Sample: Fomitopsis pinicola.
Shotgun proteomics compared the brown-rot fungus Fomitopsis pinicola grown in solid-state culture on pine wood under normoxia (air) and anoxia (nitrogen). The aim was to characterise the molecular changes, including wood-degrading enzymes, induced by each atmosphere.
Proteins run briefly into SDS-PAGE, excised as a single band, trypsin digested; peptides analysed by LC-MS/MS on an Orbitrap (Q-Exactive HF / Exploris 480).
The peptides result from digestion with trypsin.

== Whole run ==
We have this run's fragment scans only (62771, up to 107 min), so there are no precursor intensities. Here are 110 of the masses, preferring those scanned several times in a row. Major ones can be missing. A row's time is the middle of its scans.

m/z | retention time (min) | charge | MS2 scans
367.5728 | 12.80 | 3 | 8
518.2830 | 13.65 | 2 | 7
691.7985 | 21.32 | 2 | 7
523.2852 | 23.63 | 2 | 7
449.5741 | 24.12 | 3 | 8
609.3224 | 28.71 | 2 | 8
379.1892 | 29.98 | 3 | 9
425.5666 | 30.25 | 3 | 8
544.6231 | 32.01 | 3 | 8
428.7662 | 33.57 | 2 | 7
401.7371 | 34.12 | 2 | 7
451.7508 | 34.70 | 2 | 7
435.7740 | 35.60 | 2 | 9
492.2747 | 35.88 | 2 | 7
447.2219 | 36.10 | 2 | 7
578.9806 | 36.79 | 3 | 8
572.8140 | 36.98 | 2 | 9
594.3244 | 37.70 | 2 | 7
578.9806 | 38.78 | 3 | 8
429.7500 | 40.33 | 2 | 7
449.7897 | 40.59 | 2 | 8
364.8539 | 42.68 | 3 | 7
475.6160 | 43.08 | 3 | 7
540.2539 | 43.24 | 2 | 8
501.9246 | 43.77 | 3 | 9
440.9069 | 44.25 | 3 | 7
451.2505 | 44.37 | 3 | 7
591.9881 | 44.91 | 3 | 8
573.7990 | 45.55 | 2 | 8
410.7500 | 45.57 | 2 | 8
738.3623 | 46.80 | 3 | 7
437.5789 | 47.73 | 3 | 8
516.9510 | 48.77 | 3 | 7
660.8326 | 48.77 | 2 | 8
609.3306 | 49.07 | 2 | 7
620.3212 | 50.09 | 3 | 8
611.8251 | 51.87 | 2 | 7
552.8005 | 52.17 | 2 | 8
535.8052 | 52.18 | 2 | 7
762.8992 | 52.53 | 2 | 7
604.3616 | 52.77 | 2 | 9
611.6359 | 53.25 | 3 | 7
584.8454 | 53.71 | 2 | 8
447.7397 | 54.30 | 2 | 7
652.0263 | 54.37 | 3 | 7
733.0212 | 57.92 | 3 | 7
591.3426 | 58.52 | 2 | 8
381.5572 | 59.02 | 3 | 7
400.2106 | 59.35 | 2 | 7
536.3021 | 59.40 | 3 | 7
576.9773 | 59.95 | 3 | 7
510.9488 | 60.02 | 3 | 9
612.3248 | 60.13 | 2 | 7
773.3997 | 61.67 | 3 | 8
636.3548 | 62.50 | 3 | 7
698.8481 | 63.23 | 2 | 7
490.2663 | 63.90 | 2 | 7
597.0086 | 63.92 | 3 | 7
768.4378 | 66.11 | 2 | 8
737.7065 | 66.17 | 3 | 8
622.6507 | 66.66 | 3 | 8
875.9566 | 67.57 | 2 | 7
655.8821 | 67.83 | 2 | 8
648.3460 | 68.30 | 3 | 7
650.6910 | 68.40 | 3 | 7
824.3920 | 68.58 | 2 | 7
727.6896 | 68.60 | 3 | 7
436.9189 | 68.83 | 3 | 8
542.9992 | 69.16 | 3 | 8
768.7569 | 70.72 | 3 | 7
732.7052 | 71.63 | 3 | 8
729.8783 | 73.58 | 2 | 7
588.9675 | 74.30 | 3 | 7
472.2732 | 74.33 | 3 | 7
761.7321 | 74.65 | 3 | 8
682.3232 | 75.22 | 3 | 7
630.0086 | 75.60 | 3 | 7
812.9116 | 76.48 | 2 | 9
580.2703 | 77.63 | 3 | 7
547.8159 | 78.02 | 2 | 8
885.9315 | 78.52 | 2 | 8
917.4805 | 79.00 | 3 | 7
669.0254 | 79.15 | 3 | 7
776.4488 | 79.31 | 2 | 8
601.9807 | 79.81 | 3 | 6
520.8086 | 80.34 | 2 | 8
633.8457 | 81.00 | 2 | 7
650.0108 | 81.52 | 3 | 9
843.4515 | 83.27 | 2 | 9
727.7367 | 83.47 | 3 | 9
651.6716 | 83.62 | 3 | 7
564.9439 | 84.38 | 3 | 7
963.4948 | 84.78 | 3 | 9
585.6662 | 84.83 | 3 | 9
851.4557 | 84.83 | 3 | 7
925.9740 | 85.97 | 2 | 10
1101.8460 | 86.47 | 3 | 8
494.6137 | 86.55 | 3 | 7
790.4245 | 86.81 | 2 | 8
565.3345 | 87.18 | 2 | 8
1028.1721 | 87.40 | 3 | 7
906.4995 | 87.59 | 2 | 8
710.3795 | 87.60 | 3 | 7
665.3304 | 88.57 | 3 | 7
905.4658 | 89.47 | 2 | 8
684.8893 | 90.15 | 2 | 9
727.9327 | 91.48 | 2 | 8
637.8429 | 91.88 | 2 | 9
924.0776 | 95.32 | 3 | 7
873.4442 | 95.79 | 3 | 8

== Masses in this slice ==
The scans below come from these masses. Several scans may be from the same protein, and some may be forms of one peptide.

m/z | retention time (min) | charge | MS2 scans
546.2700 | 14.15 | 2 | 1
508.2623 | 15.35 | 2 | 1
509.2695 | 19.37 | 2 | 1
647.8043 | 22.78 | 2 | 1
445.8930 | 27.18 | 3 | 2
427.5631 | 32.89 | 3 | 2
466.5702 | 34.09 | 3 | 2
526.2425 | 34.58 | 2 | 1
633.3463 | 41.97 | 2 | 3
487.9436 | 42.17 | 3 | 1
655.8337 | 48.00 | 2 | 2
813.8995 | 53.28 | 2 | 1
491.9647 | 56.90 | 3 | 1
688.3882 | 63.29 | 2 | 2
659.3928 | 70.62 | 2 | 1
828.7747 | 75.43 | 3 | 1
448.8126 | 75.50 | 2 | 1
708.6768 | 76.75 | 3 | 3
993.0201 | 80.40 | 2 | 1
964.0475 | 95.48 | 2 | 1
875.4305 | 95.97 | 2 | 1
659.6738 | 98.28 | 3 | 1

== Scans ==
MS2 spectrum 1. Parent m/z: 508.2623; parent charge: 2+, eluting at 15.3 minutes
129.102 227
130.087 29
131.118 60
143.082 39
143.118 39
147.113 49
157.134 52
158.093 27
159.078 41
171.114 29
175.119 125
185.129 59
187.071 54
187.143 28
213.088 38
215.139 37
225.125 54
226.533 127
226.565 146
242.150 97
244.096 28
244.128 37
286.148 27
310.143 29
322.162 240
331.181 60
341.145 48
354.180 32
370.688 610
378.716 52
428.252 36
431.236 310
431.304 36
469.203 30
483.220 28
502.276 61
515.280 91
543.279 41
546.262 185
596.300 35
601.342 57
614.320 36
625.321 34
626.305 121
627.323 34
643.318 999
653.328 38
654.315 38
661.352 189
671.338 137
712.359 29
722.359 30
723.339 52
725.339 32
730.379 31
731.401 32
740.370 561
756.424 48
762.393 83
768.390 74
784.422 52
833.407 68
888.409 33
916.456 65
Peptide matches:
1. VGEEVAAANR (prob. 90%)
Source protein: Ras-GAP domain-containing protein (FOMPIDRAFT_149416, S8FR93, Fomitopsis schrenkii)
Peak annotations: 129.102 [a2] | 158.093 [y1-NH3] | 175.119 [y1] | 431.236 [y4] | 502.276 [y5] | 601.342 [y6] | 730.379 [y7] | 916.456 [y9]

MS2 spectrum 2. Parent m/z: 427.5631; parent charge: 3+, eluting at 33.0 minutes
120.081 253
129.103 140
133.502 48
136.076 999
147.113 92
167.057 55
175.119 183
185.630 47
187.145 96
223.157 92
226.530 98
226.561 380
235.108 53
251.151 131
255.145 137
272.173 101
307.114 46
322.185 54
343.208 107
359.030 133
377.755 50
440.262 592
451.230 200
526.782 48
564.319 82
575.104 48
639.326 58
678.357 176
Peptide matches:
1. HLAELNYPAPR (prob. 99%)
Source protein: NADH-cytochrome b5 reductase (FOMPIDRAFT_1021945, S8EGN9, Fomitopsis schrenkii)
Peak annotations: 136.076 [immonium Y] | 175.119 [y1] | 223.157 [a2] | 251.151 [b2] | 255.145 [y2-NH3] | 272.173 [y2] | 322.185 [b3] | 343.208 [y3] | 440.262 [y4] | 451.230 [b4] | 564.319 [b5] | 678.357 [b6]

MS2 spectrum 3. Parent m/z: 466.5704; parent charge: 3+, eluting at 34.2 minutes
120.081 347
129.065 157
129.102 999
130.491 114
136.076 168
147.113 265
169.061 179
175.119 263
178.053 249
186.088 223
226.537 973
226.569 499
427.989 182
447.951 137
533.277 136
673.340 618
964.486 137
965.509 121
Peptide matches:
1. GQFTYKPNTWR (prob. 95%)
Source protein: NADH-cytochrome b5 reductase (FOMPIDRAFT_1021945, S8EGN9, Fomitopsis schrenkii)
Peak annotations: 120.081 [immonium F] | 136.076 [immonium Y] | 169.061 [b2-NH3] | 175.119 [y1] | 186.088 [b2] | 533.277 [y8^2+] | 673.340 [y5] | 964.486 [y7]

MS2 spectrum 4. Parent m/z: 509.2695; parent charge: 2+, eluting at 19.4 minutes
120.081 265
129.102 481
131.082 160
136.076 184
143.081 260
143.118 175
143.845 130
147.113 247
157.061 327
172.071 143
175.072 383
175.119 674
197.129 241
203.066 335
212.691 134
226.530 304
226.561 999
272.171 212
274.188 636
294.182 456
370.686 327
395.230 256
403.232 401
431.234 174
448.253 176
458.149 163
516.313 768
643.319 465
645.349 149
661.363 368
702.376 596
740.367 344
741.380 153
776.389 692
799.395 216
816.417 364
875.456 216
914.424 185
Peptide matches:
1. AAVDGGVSSVR (prob. 99%)
Source protein: Ras-GAP domain-containing protein (FOMPIDRAFT_149416, S8FR93, Fomitopsis schrenkii)
Peak annotations: 143.081 [b2] | 175.119 [y1] | 274.188 [y2] | 448.253 [y4] | 661.363 [y7] | 776.389 [y8] | 875.456 [y9]
Likely interfering peptide: SDNGEIEVR (2+, m/z 509.74): 203.066 [b2] | 403.232 [y3] | 516.313 [y4] | 702.376 [y6] | 816.417 [y7]

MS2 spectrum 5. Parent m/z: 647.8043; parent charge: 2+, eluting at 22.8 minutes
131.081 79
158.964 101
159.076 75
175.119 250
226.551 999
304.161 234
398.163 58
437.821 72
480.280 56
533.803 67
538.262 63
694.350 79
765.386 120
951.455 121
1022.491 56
Peptide matches:
1. SAGGAGEAGVEAYR (prob. 99%)
Source protein: Histone chaperone RTT106/FACT complex subunit SPT16-like middle domain-containing protein (FOMPIDRAFT_157932, S8DKW7, Fomitopsis schrenkii)
Peak annotations: 131.081 [a2] | 159.076 [b2] | 175.119 [y1] | 538.262 [y4] | 694.350 [y6] | 765.386 [y7] | 951.455 [y9] | 1022.491 [y10]

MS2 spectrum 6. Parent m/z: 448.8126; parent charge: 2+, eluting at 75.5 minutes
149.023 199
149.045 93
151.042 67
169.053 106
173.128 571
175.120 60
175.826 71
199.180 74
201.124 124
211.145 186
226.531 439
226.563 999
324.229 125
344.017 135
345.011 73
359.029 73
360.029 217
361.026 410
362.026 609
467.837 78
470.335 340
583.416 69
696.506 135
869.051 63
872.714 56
Peptide matches:
1. SLIIPLIK (prob. 90%)
Source protein: Ras-GAP domain-containing protein (FOMPIDRAFT_149416, S8FR93, Fomitopsis schrenkii)
Peak annotations: 173.128 [a2] | 201.124 [b2] | 324.229 [int. IIP] | 470.335 [y4] | 583.416 [y5] | 696.506 [y6]

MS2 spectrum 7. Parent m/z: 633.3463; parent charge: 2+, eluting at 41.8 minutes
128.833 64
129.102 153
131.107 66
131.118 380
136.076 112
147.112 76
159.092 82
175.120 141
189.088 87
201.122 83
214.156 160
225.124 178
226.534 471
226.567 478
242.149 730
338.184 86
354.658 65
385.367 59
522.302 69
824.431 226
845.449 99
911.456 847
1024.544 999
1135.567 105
Peptide matches:
1. IQISSNTAIYR (prob. 99%)
Source protein: NADH-cytochrome b5 reductase (FOMPIDRAFT_1021945, S8EGN9, Fomitopsis schrenkii)
Peak annotations: 136.076 [immonium Y] | 175.120 [y1] | 201.122 [int. IS] | 214.156 [a2] | 225.124 [b2-NH3] | 242.149 [b2] | 338.184 [y2] | 522.302 [y4] | 824.431 [y7] | 911.456 [y8] | 1024.544 [y9] | 1135.567 [y10-NH3]

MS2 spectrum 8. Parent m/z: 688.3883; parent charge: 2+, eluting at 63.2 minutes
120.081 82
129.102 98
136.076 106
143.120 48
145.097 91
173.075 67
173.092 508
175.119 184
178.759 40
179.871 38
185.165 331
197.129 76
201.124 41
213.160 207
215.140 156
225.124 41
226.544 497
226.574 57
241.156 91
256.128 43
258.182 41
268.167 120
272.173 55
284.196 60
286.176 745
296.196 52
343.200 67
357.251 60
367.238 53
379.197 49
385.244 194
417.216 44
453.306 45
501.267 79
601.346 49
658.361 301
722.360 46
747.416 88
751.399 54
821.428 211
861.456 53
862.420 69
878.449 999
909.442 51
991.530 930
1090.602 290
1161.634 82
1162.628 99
Peptide matches:
1. TILGVYQQLNAR (prob. 90%)
Source protein: Protein NO VEIN C-terminal domain-containing protein (FOMPIDRAFT_1047848, S8ECZ0, Fomitopsis schrenkii)
Peak annotations: 136.076 [immonium Y] | 175.119 [y1] | 197.129 [b2-H2O] | 215.140 [b2] | 284.196 [int. ILG] | 357.251 [a4] | 367.238 [b4-H2O] | 385.244 [b4] | 601.346 [y5] | 991.530 [y8] | 1161.634 [y10] | 1162.628 [y10 isotope]

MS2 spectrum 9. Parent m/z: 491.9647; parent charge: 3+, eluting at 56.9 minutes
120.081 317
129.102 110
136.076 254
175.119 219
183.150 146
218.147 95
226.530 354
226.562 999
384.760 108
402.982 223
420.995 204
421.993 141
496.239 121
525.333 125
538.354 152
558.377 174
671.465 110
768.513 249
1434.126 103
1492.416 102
Peptide matches:
1. TPEAPPIPLAALKR (prob. 90%)
Source protein: Histone chaperone RTT106/FACT complex subunit SPT16-like middle domain-containing protein (FOMPIDRAFT_157932, S8DKW7, Fomitopsis schrenkii)
Peak annotations: 175.119 [y1] | 384.760 [y7^2+] | 496.239 [b5] | 538.354 [y10^2+] | 558.377 [y5] | 671.465 [y6] | 768.513 [y7]

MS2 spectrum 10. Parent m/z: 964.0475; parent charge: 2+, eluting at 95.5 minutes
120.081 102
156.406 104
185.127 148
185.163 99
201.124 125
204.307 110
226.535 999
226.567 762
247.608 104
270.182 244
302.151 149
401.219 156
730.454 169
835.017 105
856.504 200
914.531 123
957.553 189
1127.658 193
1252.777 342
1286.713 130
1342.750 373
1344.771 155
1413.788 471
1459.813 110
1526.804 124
Peptide matches:
1. VLGMIAGGTGITPMLQVIR (prob. 90%)
Source protein: NADH-cytochrome b5 reductase (FOMPIDRAFT_1021945, S8EGN9, Fomitopsis schrenkii)
Peak annotations: 185.163 [a2] | 270.182 [b3] | 302.151 [int. LGM] | 401.219 [b4] | 856.504 [y7] | 957.553 [y8] | 1127.658 [y10] | 1342.750 [y13] | 1413.788 [y14]

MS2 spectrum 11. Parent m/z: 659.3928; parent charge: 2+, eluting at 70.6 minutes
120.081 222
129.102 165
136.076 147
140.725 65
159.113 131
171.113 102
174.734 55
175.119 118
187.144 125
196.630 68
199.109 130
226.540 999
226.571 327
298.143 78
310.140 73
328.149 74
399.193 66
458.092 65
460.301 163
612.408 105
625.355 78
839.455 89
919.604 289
Peptide matches:
1. TPEAPPIPLAALK (prob. 90%)
Source protein: Histone chaperone RTT106/FACT complex subunit SPT16-like middle domain-containing protein (FOMPIDRAFT_157932, S8DKW7, Fomitopsis schrenkii)
Peak annotations: 129.102 [y1-H2O] | 171.113 [a2] | 199.109 [b2] | 298.143 [int. PEA] | 310.140 [b3-H2O] | 328.149 [b3] | 399.193 [b4] | 460.301 [y9^2+] | 612.408 [y6] | 919.604 [y9]

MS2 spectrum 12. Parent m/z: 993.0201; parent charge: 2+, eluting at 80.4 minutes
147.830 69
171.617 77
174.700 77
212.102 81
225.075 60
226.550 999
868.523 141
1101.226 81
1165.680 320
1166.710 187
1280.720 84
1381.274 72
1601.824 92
Peptide matches:
1. NPTAASYDPSLPAEVLIAR (prob. 90%)
Source protein: Uncharacterized protein (FOMPIDRAFT_1025842, S8F0N3, Fomitopsis schrenkii)
Peak annotations: 212.102 [b2] | 868.523 [y8] | 1165.680 [y11] | 1280.720 [y12]

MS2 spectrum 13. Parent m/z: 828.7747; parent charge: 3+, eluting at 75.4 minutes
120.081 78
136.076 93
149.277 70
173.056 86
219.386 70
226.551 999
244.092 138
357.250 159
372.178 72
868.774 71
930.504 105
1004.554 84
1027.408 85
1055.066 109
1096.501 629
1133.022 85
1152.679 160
Peptide matches:
1. IEEIVKDIVLHVPSSFNSQSSR (prob. 60%)
Source protein: Nitroreductase domain-containing protein (FOMPIDRAFT_1025316, S8DVH2, Fomitopsis schrenkii), if the peptide is right
Peak annotations: 120.081 [immonium F] | 372.178 [b3] | 1004.554 [b18^2+] | 1096.501 [y10] | 1152.679 [b10]

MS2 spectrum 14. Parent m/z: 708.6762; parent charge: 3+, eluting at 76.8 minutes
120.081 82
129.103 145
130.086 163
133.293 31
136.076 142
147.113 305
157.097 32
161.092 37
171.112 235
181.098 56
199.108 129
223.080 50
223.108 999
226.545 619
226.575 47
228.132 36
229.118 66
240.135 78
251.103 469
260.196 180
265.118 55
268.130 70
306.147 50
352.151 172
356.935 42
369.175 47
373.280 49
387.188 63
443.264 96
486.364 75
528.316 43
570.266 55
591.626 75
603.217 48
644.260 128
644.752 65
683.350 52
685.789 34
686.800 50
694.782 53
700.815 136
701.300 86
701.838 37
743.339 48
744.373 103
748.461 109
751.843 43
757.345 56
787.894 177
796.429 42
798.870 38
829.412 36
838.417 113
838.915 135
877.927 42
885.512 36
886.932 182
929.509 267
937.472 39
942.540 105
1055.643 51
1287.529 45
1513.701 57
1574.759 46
Peptide matches:
1. SYTPTSSDDDLGHFDLLIK (prob. 99%)
Source protein: NADH-cytochrome b5 reductase (FOMPIDRAFT_1021945, S8EGN9, Fomitopsis schrenkii)
Peak annotations: 120.081 [immonium F] | 129.103 [y1-H2O] | 130.086 [y1-NH3] | 136.076 [immonium Y] | 147.113 [y1] | 171.112 [int. LG] | 181.098 [int. TP-H2O] | 199.108 [int. TP] | 223.108 [a2] | 229.118 [int. DL] | 251.103 [b2] | 260.196 [y2] | 265.118 [int. YT] | 352.151 [b3] | 373.280 [y3] | 387.188 [int. TPTS] | 443.264 [y7^2+] | 486.364 [y4] | 528.316 [y9^2+] | 591.626 [y16^3+] | 744.373 [y13^2+] | 748.461 [y6] | 787.894 [y14^2+] | 829.412 [y15-H2O^2+] | 838.417 [y15^2+] | 838.915 [y15^2+ isotope] | 877.927 [y16-H2O^2+] | 885.512 [y7] | 886.932 [y16^2+] | 937.472 [y17^2+] | 942.540 [y8] | 1055.643 [y9] | 1574.759 [y14]

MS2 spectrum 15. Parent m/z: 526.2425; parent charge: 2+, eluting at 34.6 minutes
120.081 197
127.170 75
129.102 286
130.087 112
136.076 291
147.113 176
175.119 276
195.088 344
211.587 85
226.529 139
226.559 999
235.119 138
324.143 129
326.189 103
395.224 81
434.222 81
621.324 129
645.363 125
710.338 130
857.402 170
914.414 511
Peptide matches:
1. HGFFEVC[+57.0215]R (prob. 99%)
Source protein: Uroporphyrinogen decarboxylase (FOMPIDRAFT_1028863, S8EDV0, Fomitopsis schrenkii)
Peak annotations: 120.081 [immonium F] | 175.119 [y1] | 195.088 [b2] | 324.143 [b3-H2O] | 434.222 [y3] | 710.338 [y5] | 857.402 [y6] | 914.414 [y7]

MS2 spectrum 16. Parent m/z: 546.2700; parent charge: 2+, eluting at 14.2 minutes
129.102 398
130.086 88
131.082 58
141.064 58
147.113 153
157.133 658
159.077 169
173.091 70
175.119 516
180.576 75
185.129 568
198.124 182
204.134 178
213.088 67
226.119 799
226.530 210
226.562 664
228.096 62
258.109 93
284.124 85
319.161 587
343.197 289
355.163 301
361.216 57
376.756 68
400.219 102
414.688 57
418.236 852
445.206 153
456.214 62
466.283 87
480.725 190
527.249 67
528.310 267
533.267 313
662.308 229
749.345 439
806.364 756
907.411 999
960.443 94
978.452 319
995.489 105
Peptide matches:
1. LATGSDDGSIR (prob. 99%)
Source protein: Uncharacterized protein (FOMPIDRAFT_1127007, S8DYK0, Fomitopsis schrenkii)
Peak annotations: 131.082 [int. TG-CO] | 141.064 [int. TG-H2O] | 157.133 [a2] | 159.077 [int. TG] | 173.091 [int. AT] | 175.119 [y1] | 185.129 [b2] | 343.197 [b4] | 445.206 [y9-H2O^2+] | 480.725 [y10-H2O^2+] | 527.249 [b6-H2O] | 662.308 [y6] | 749.345 [y7] | 806.364 [y8] | 907.411 [y9] | 960.443 [y10-H2O] | 978.452 [y10]

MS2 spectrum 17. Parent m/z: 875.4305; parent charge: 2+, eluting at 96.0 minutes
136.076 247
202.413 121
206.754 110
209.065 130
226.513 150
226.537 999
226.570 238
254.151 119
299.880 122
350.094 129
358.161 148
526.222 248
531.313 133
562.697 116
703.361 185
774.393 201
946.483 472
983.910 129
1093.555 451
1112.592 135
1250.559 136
Peptide matches:
1. EGLEDLFATAGDDGLVK (prob. 90%)
Source protein: Probable cytosolic iron-sulfur protein assembly protein 1 (CIA1, S8DXS6, Fomitopsis schrenkii)
Peak annotations: 358.161 [int. LED] | 531.313 [y5] | 703.361 [y7] | 774.393 [y8] | 946.483 [y10] | 1093.555 [y11]

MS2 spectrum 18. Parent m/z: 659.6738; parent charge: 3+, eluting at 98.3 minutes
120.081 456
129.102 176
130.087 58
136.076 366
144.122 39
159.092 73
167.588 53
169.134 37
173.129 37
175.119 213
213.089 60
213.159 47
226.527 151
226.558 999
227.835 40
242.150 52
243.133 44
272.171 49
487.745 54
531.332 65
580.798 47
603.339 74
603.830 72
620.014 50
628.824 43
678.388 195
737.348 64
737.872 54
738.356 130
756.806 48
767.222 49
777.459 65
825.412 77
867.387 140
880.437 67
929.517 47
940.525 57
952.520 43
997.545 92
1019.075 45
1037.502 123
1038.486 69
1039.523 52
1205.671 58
Peptide matches:
1. THVDVDAELGYVFAAITR (prob. 90%)
Source protein: Uroporphyrinogen decarboxylase (FOMPIDRAFT_1028863, S8EDV0, Fomitopsis schrenkii)
Peak annotations: 120.081 [immonium F] | 136.076 [immonium Y] | 175.119 [y1] | 531.332 [y5] | 678.388 [y6] | 738.356 [b7] | 777.459 [y7] | 867.387 [b8] | 940.525 [y8] | 997.545 [y9] | 1037.502 [b10]

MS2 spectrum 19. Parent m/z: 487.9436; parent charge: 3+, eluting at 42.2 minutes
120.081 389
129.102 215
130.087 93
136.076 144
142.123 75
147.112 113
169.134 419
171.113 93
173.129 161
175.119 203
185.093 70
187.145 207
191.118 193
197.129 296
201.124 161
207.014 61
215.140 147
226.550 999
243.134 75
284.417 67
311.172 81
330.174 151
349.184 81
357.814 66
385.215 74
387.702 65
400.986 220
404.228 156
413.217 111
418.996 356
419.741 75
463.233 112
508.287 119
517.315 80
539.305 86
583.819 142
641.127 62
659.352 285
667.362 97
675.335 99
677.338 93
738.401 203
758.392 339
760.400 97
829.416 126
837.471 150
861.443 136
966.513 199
Peptide matches:
1. VPVSLEVAQNHLR (prob. 99%)
Source protein: Ras-GAP domain-containing protein (FOMPIDRAFT_149416, S8FR93, Fomitopsis schrenkii)
Peak annotations: 169.134 [a2] | 175.119 [y1] | 197.129 [b2] | 413.217 [int. VAQN] | 539.305 [y4] | 583.819 [y10^2+] | 667.362 [y5] | 738.401 [y6] | 837.471 [y7] | 966.513 [y8]

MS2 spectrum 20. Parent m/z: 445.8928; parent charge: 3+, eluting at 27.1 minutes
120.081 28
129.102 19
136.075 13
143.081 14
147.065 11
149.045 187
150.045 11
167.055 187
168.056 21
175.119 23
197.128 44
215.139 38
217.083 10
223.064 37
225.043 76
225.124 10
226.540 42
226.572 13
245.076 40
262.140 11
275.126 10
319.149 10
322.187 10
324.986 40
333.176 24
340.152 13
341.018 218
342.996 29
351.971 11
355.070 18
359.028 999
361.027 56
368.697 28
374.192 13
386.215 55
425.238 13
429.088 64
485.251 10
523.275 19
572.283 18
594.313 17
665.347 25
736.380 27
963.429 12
Peptide matches:
1. ELDELAAAHPNR (prob. 90%)
Source protein: a variant or close relative of NADH-cytochrome b5 reductase (FOMPIDRAFT_1021945, S8EGN9, Fomitopsis schrenkii)
Peak annotations: 175.119 [y1] | 215.139 [a2] | 225.124 [b2-H2O] | 262.140 [y4^2+] | 333.176 [y6^2+] | 340.152 [b3-H2O] | 368.697 [y7^2+] | 386.215 [y3] | 425.238 [y8^2+] | 523.275 [y4] | 572.283 [b11-H2O^2+] | 594.313 [y5] | 665.347 [y6] | 736.380 [y7]

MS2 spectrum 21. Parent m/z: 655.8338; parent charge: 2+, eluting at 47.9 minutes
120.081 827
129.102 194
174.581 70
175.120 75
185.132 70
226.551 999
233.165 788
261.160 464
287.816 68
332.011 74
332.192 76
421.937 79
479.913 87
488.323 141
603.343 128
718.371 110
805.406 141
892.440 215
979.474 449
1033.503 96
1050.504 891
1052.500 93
Peptide matches:
1. FLASSSDDLTVR (prob. 99%)
Source protein: Probable cytosolic iron-sulfur protein assembly protein 1 (CIA1, S8DXS6, Fomitopsis schrenkii)
Peak annotations: 120.081 [immonium F] | 175.120 [y1] | 233.165 [a2] | 261.160 [b2] | 332.192 [b3] | 488.323 [y4] | 603.343 [y5] | 718.371 [y6] | 805.406 [y7] | 892.440 [y8] | 979.474 [y9] | 1050.504 [y10]

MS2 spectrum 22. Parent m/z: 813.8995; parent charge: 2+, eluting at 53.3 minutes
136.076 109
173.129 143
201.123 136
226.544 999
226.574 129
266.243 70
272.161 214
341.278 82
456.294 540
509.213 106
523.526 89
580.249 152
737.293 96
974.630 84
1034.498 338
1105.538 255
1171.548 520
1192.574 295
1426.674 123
Peptide matches:
1. SIAYSAGGNLLASC[+57.0215]SR (prob. 90%)
Source protein: Probable cytosolic iron-sulfur protein assembly protein 1 (CIA1, S8DXS6, Fomitopsis schrenkii)
Peak annotations: 136.076 [immonium Y] | 173.129 [a2] | 201.123 [b2] | 272.161 [b3] | 509.213 [y4] | 580.249 [y5] | 1034.498 [y10] | 1105.538 [y11] | 1192.574 [y12] | 1426.674 [y14]

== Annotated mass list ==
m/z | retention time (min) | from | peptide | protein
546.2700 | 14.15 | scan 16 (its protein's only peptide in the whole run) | LATGSDDGSIR | Uncharacterized protein (S8DYK0) (rests on one peptide)
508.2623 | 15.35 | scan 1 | VGEEVAAANR | Ras-GAP domain-containing protein (S8FR93)
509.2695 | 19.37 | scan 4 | AAVDGGVSSVR | Ras-GAP domain-containing protein (S8FR93)
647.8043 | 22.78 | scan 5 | SAGGAGEAGVEAYR | Histone chaperone RTT106/FACT complex subunit SPT16-like middle domain-containing protein (S8DKW7)
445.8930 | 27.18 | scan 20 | ELDELAAAHPNR | a variant or close relative of NADH-cytochrome b5 reductase (S8EGN9)
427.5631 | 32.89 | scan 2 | HLAELNYPAPR | NADH-cytochrome b5 reductase (S8EGN9)
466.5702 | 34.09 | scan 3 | GQFTYKPNTWR | NADH-cytochrome b5 reductase (S8EGN9)
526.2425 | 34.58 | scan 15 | HGFFEVC[+57.0215]R | Uroporphyrinogen decarboxylase (S8EDV0)
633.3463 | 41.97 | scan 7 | IQISSNTAIYR | NADH-cytochrome b5 reductase (S8EGN9)
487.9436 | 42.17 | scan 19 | VPVSLEVAQNHLR | Ras-GAP domain-containing protein (S8FR93)
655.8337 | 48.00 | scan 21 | FLASSSDDLTVR | CIA1
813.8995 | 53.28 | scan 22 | SIAYSAGGNLLASC[+57.0215]SR | CIA1
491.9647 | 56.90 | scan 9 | TPEAPPIPLAALKR | Histone chaperone RTT106/FACT complex subunit SPT16-like middle domain-containing protein (S8DKW7)
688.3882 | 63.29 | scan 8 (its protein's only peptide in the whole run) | TILGVYQQLNAR | Protein NO VEIN C-terminal domain-containing protein (S8ECZ0) (rests on one peptide)
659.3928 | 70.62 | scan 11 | TPEAPPIPLAALK | Histone chaperone RTT106/FACT complex subunit SPT16-like middle domain-containing protein (S8DKW7)
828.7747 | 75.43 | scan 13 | IEEIVKDIVLHVPSSFNSQSSR (uncertain) | Nitroreductase domain-containing protein (S8DVH2), if the peptide is right
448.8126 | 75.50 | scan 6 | SLIIPLIK | Ras-GAP domain-containing protein (S8FR93)
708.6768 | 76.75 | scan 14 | SYTPTSSDDDLGHFDLLIK | NADH-cytochrome b5 reductase (S8EGN9)
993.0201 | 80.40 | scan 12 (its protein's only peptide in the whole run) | NPTAASYDPSLPAEVLIAR | Uncharacterized protein (S8F0N3) (rests on one peptide)
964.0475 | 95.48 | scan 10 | VLGMIAGGTGITPMLQVIR | NADH-cytochrome b5 reductase (S8EGN9)
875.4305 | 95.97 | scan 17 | EGLEDLFATAGDDGLVK | CIA1
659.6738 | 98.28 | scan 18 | THVDVDAELGYVFAAITR | Uroporphyrinogen decarboxylase (S8EDV0)

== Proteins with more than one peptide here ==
- Scans 1, 4, 6 and 19: 4 peptides of Ras-GAP domain-containing protein (FOMPIDRAFT_149416, S8FR93, Fomitopsis schrenkii). These scans cover residues 1402-1409, 1427-1436, 1847-1859 and 2119-2129 of its 2732 residues.
- Scans 2, 3, 7, 10, 14 and 20: 6 peptides of NADH-cytochrome b5 reductase (FOMPIDRAFT_1021945, S8EGN9, Fomitopsis schrenkii) or of its close relatives.
- Scans 5, 9 and 11: 3 peptides of Histone chaperone RTT106/FACT complex subunit SPT16-like middle domain-containing protein (FOMPIDRAFT_157932, S8DKW7, Fomitopsis schrenkii). These scans cover residues 376-389 and 492-505 of its 766 residues.
- Scans 15 and 18: 2 peptides of Uroporphyrinogen decarboxylase (FOMPIDRAFT_1028863, S8EDV0, Fomitopsis schrenkii). These scans cover residues 47-54 and 117-134 of its 362 residues.
- Scans 17, 21 and 22: 3 peptides of Probable cytosolic iron-sulfur protein assembly protein 1 (CIA1, S8DXS6, Fomitopsis schrenkii). These scans cover residues 135-150, 237-248 and 344-360 of its 367 residues.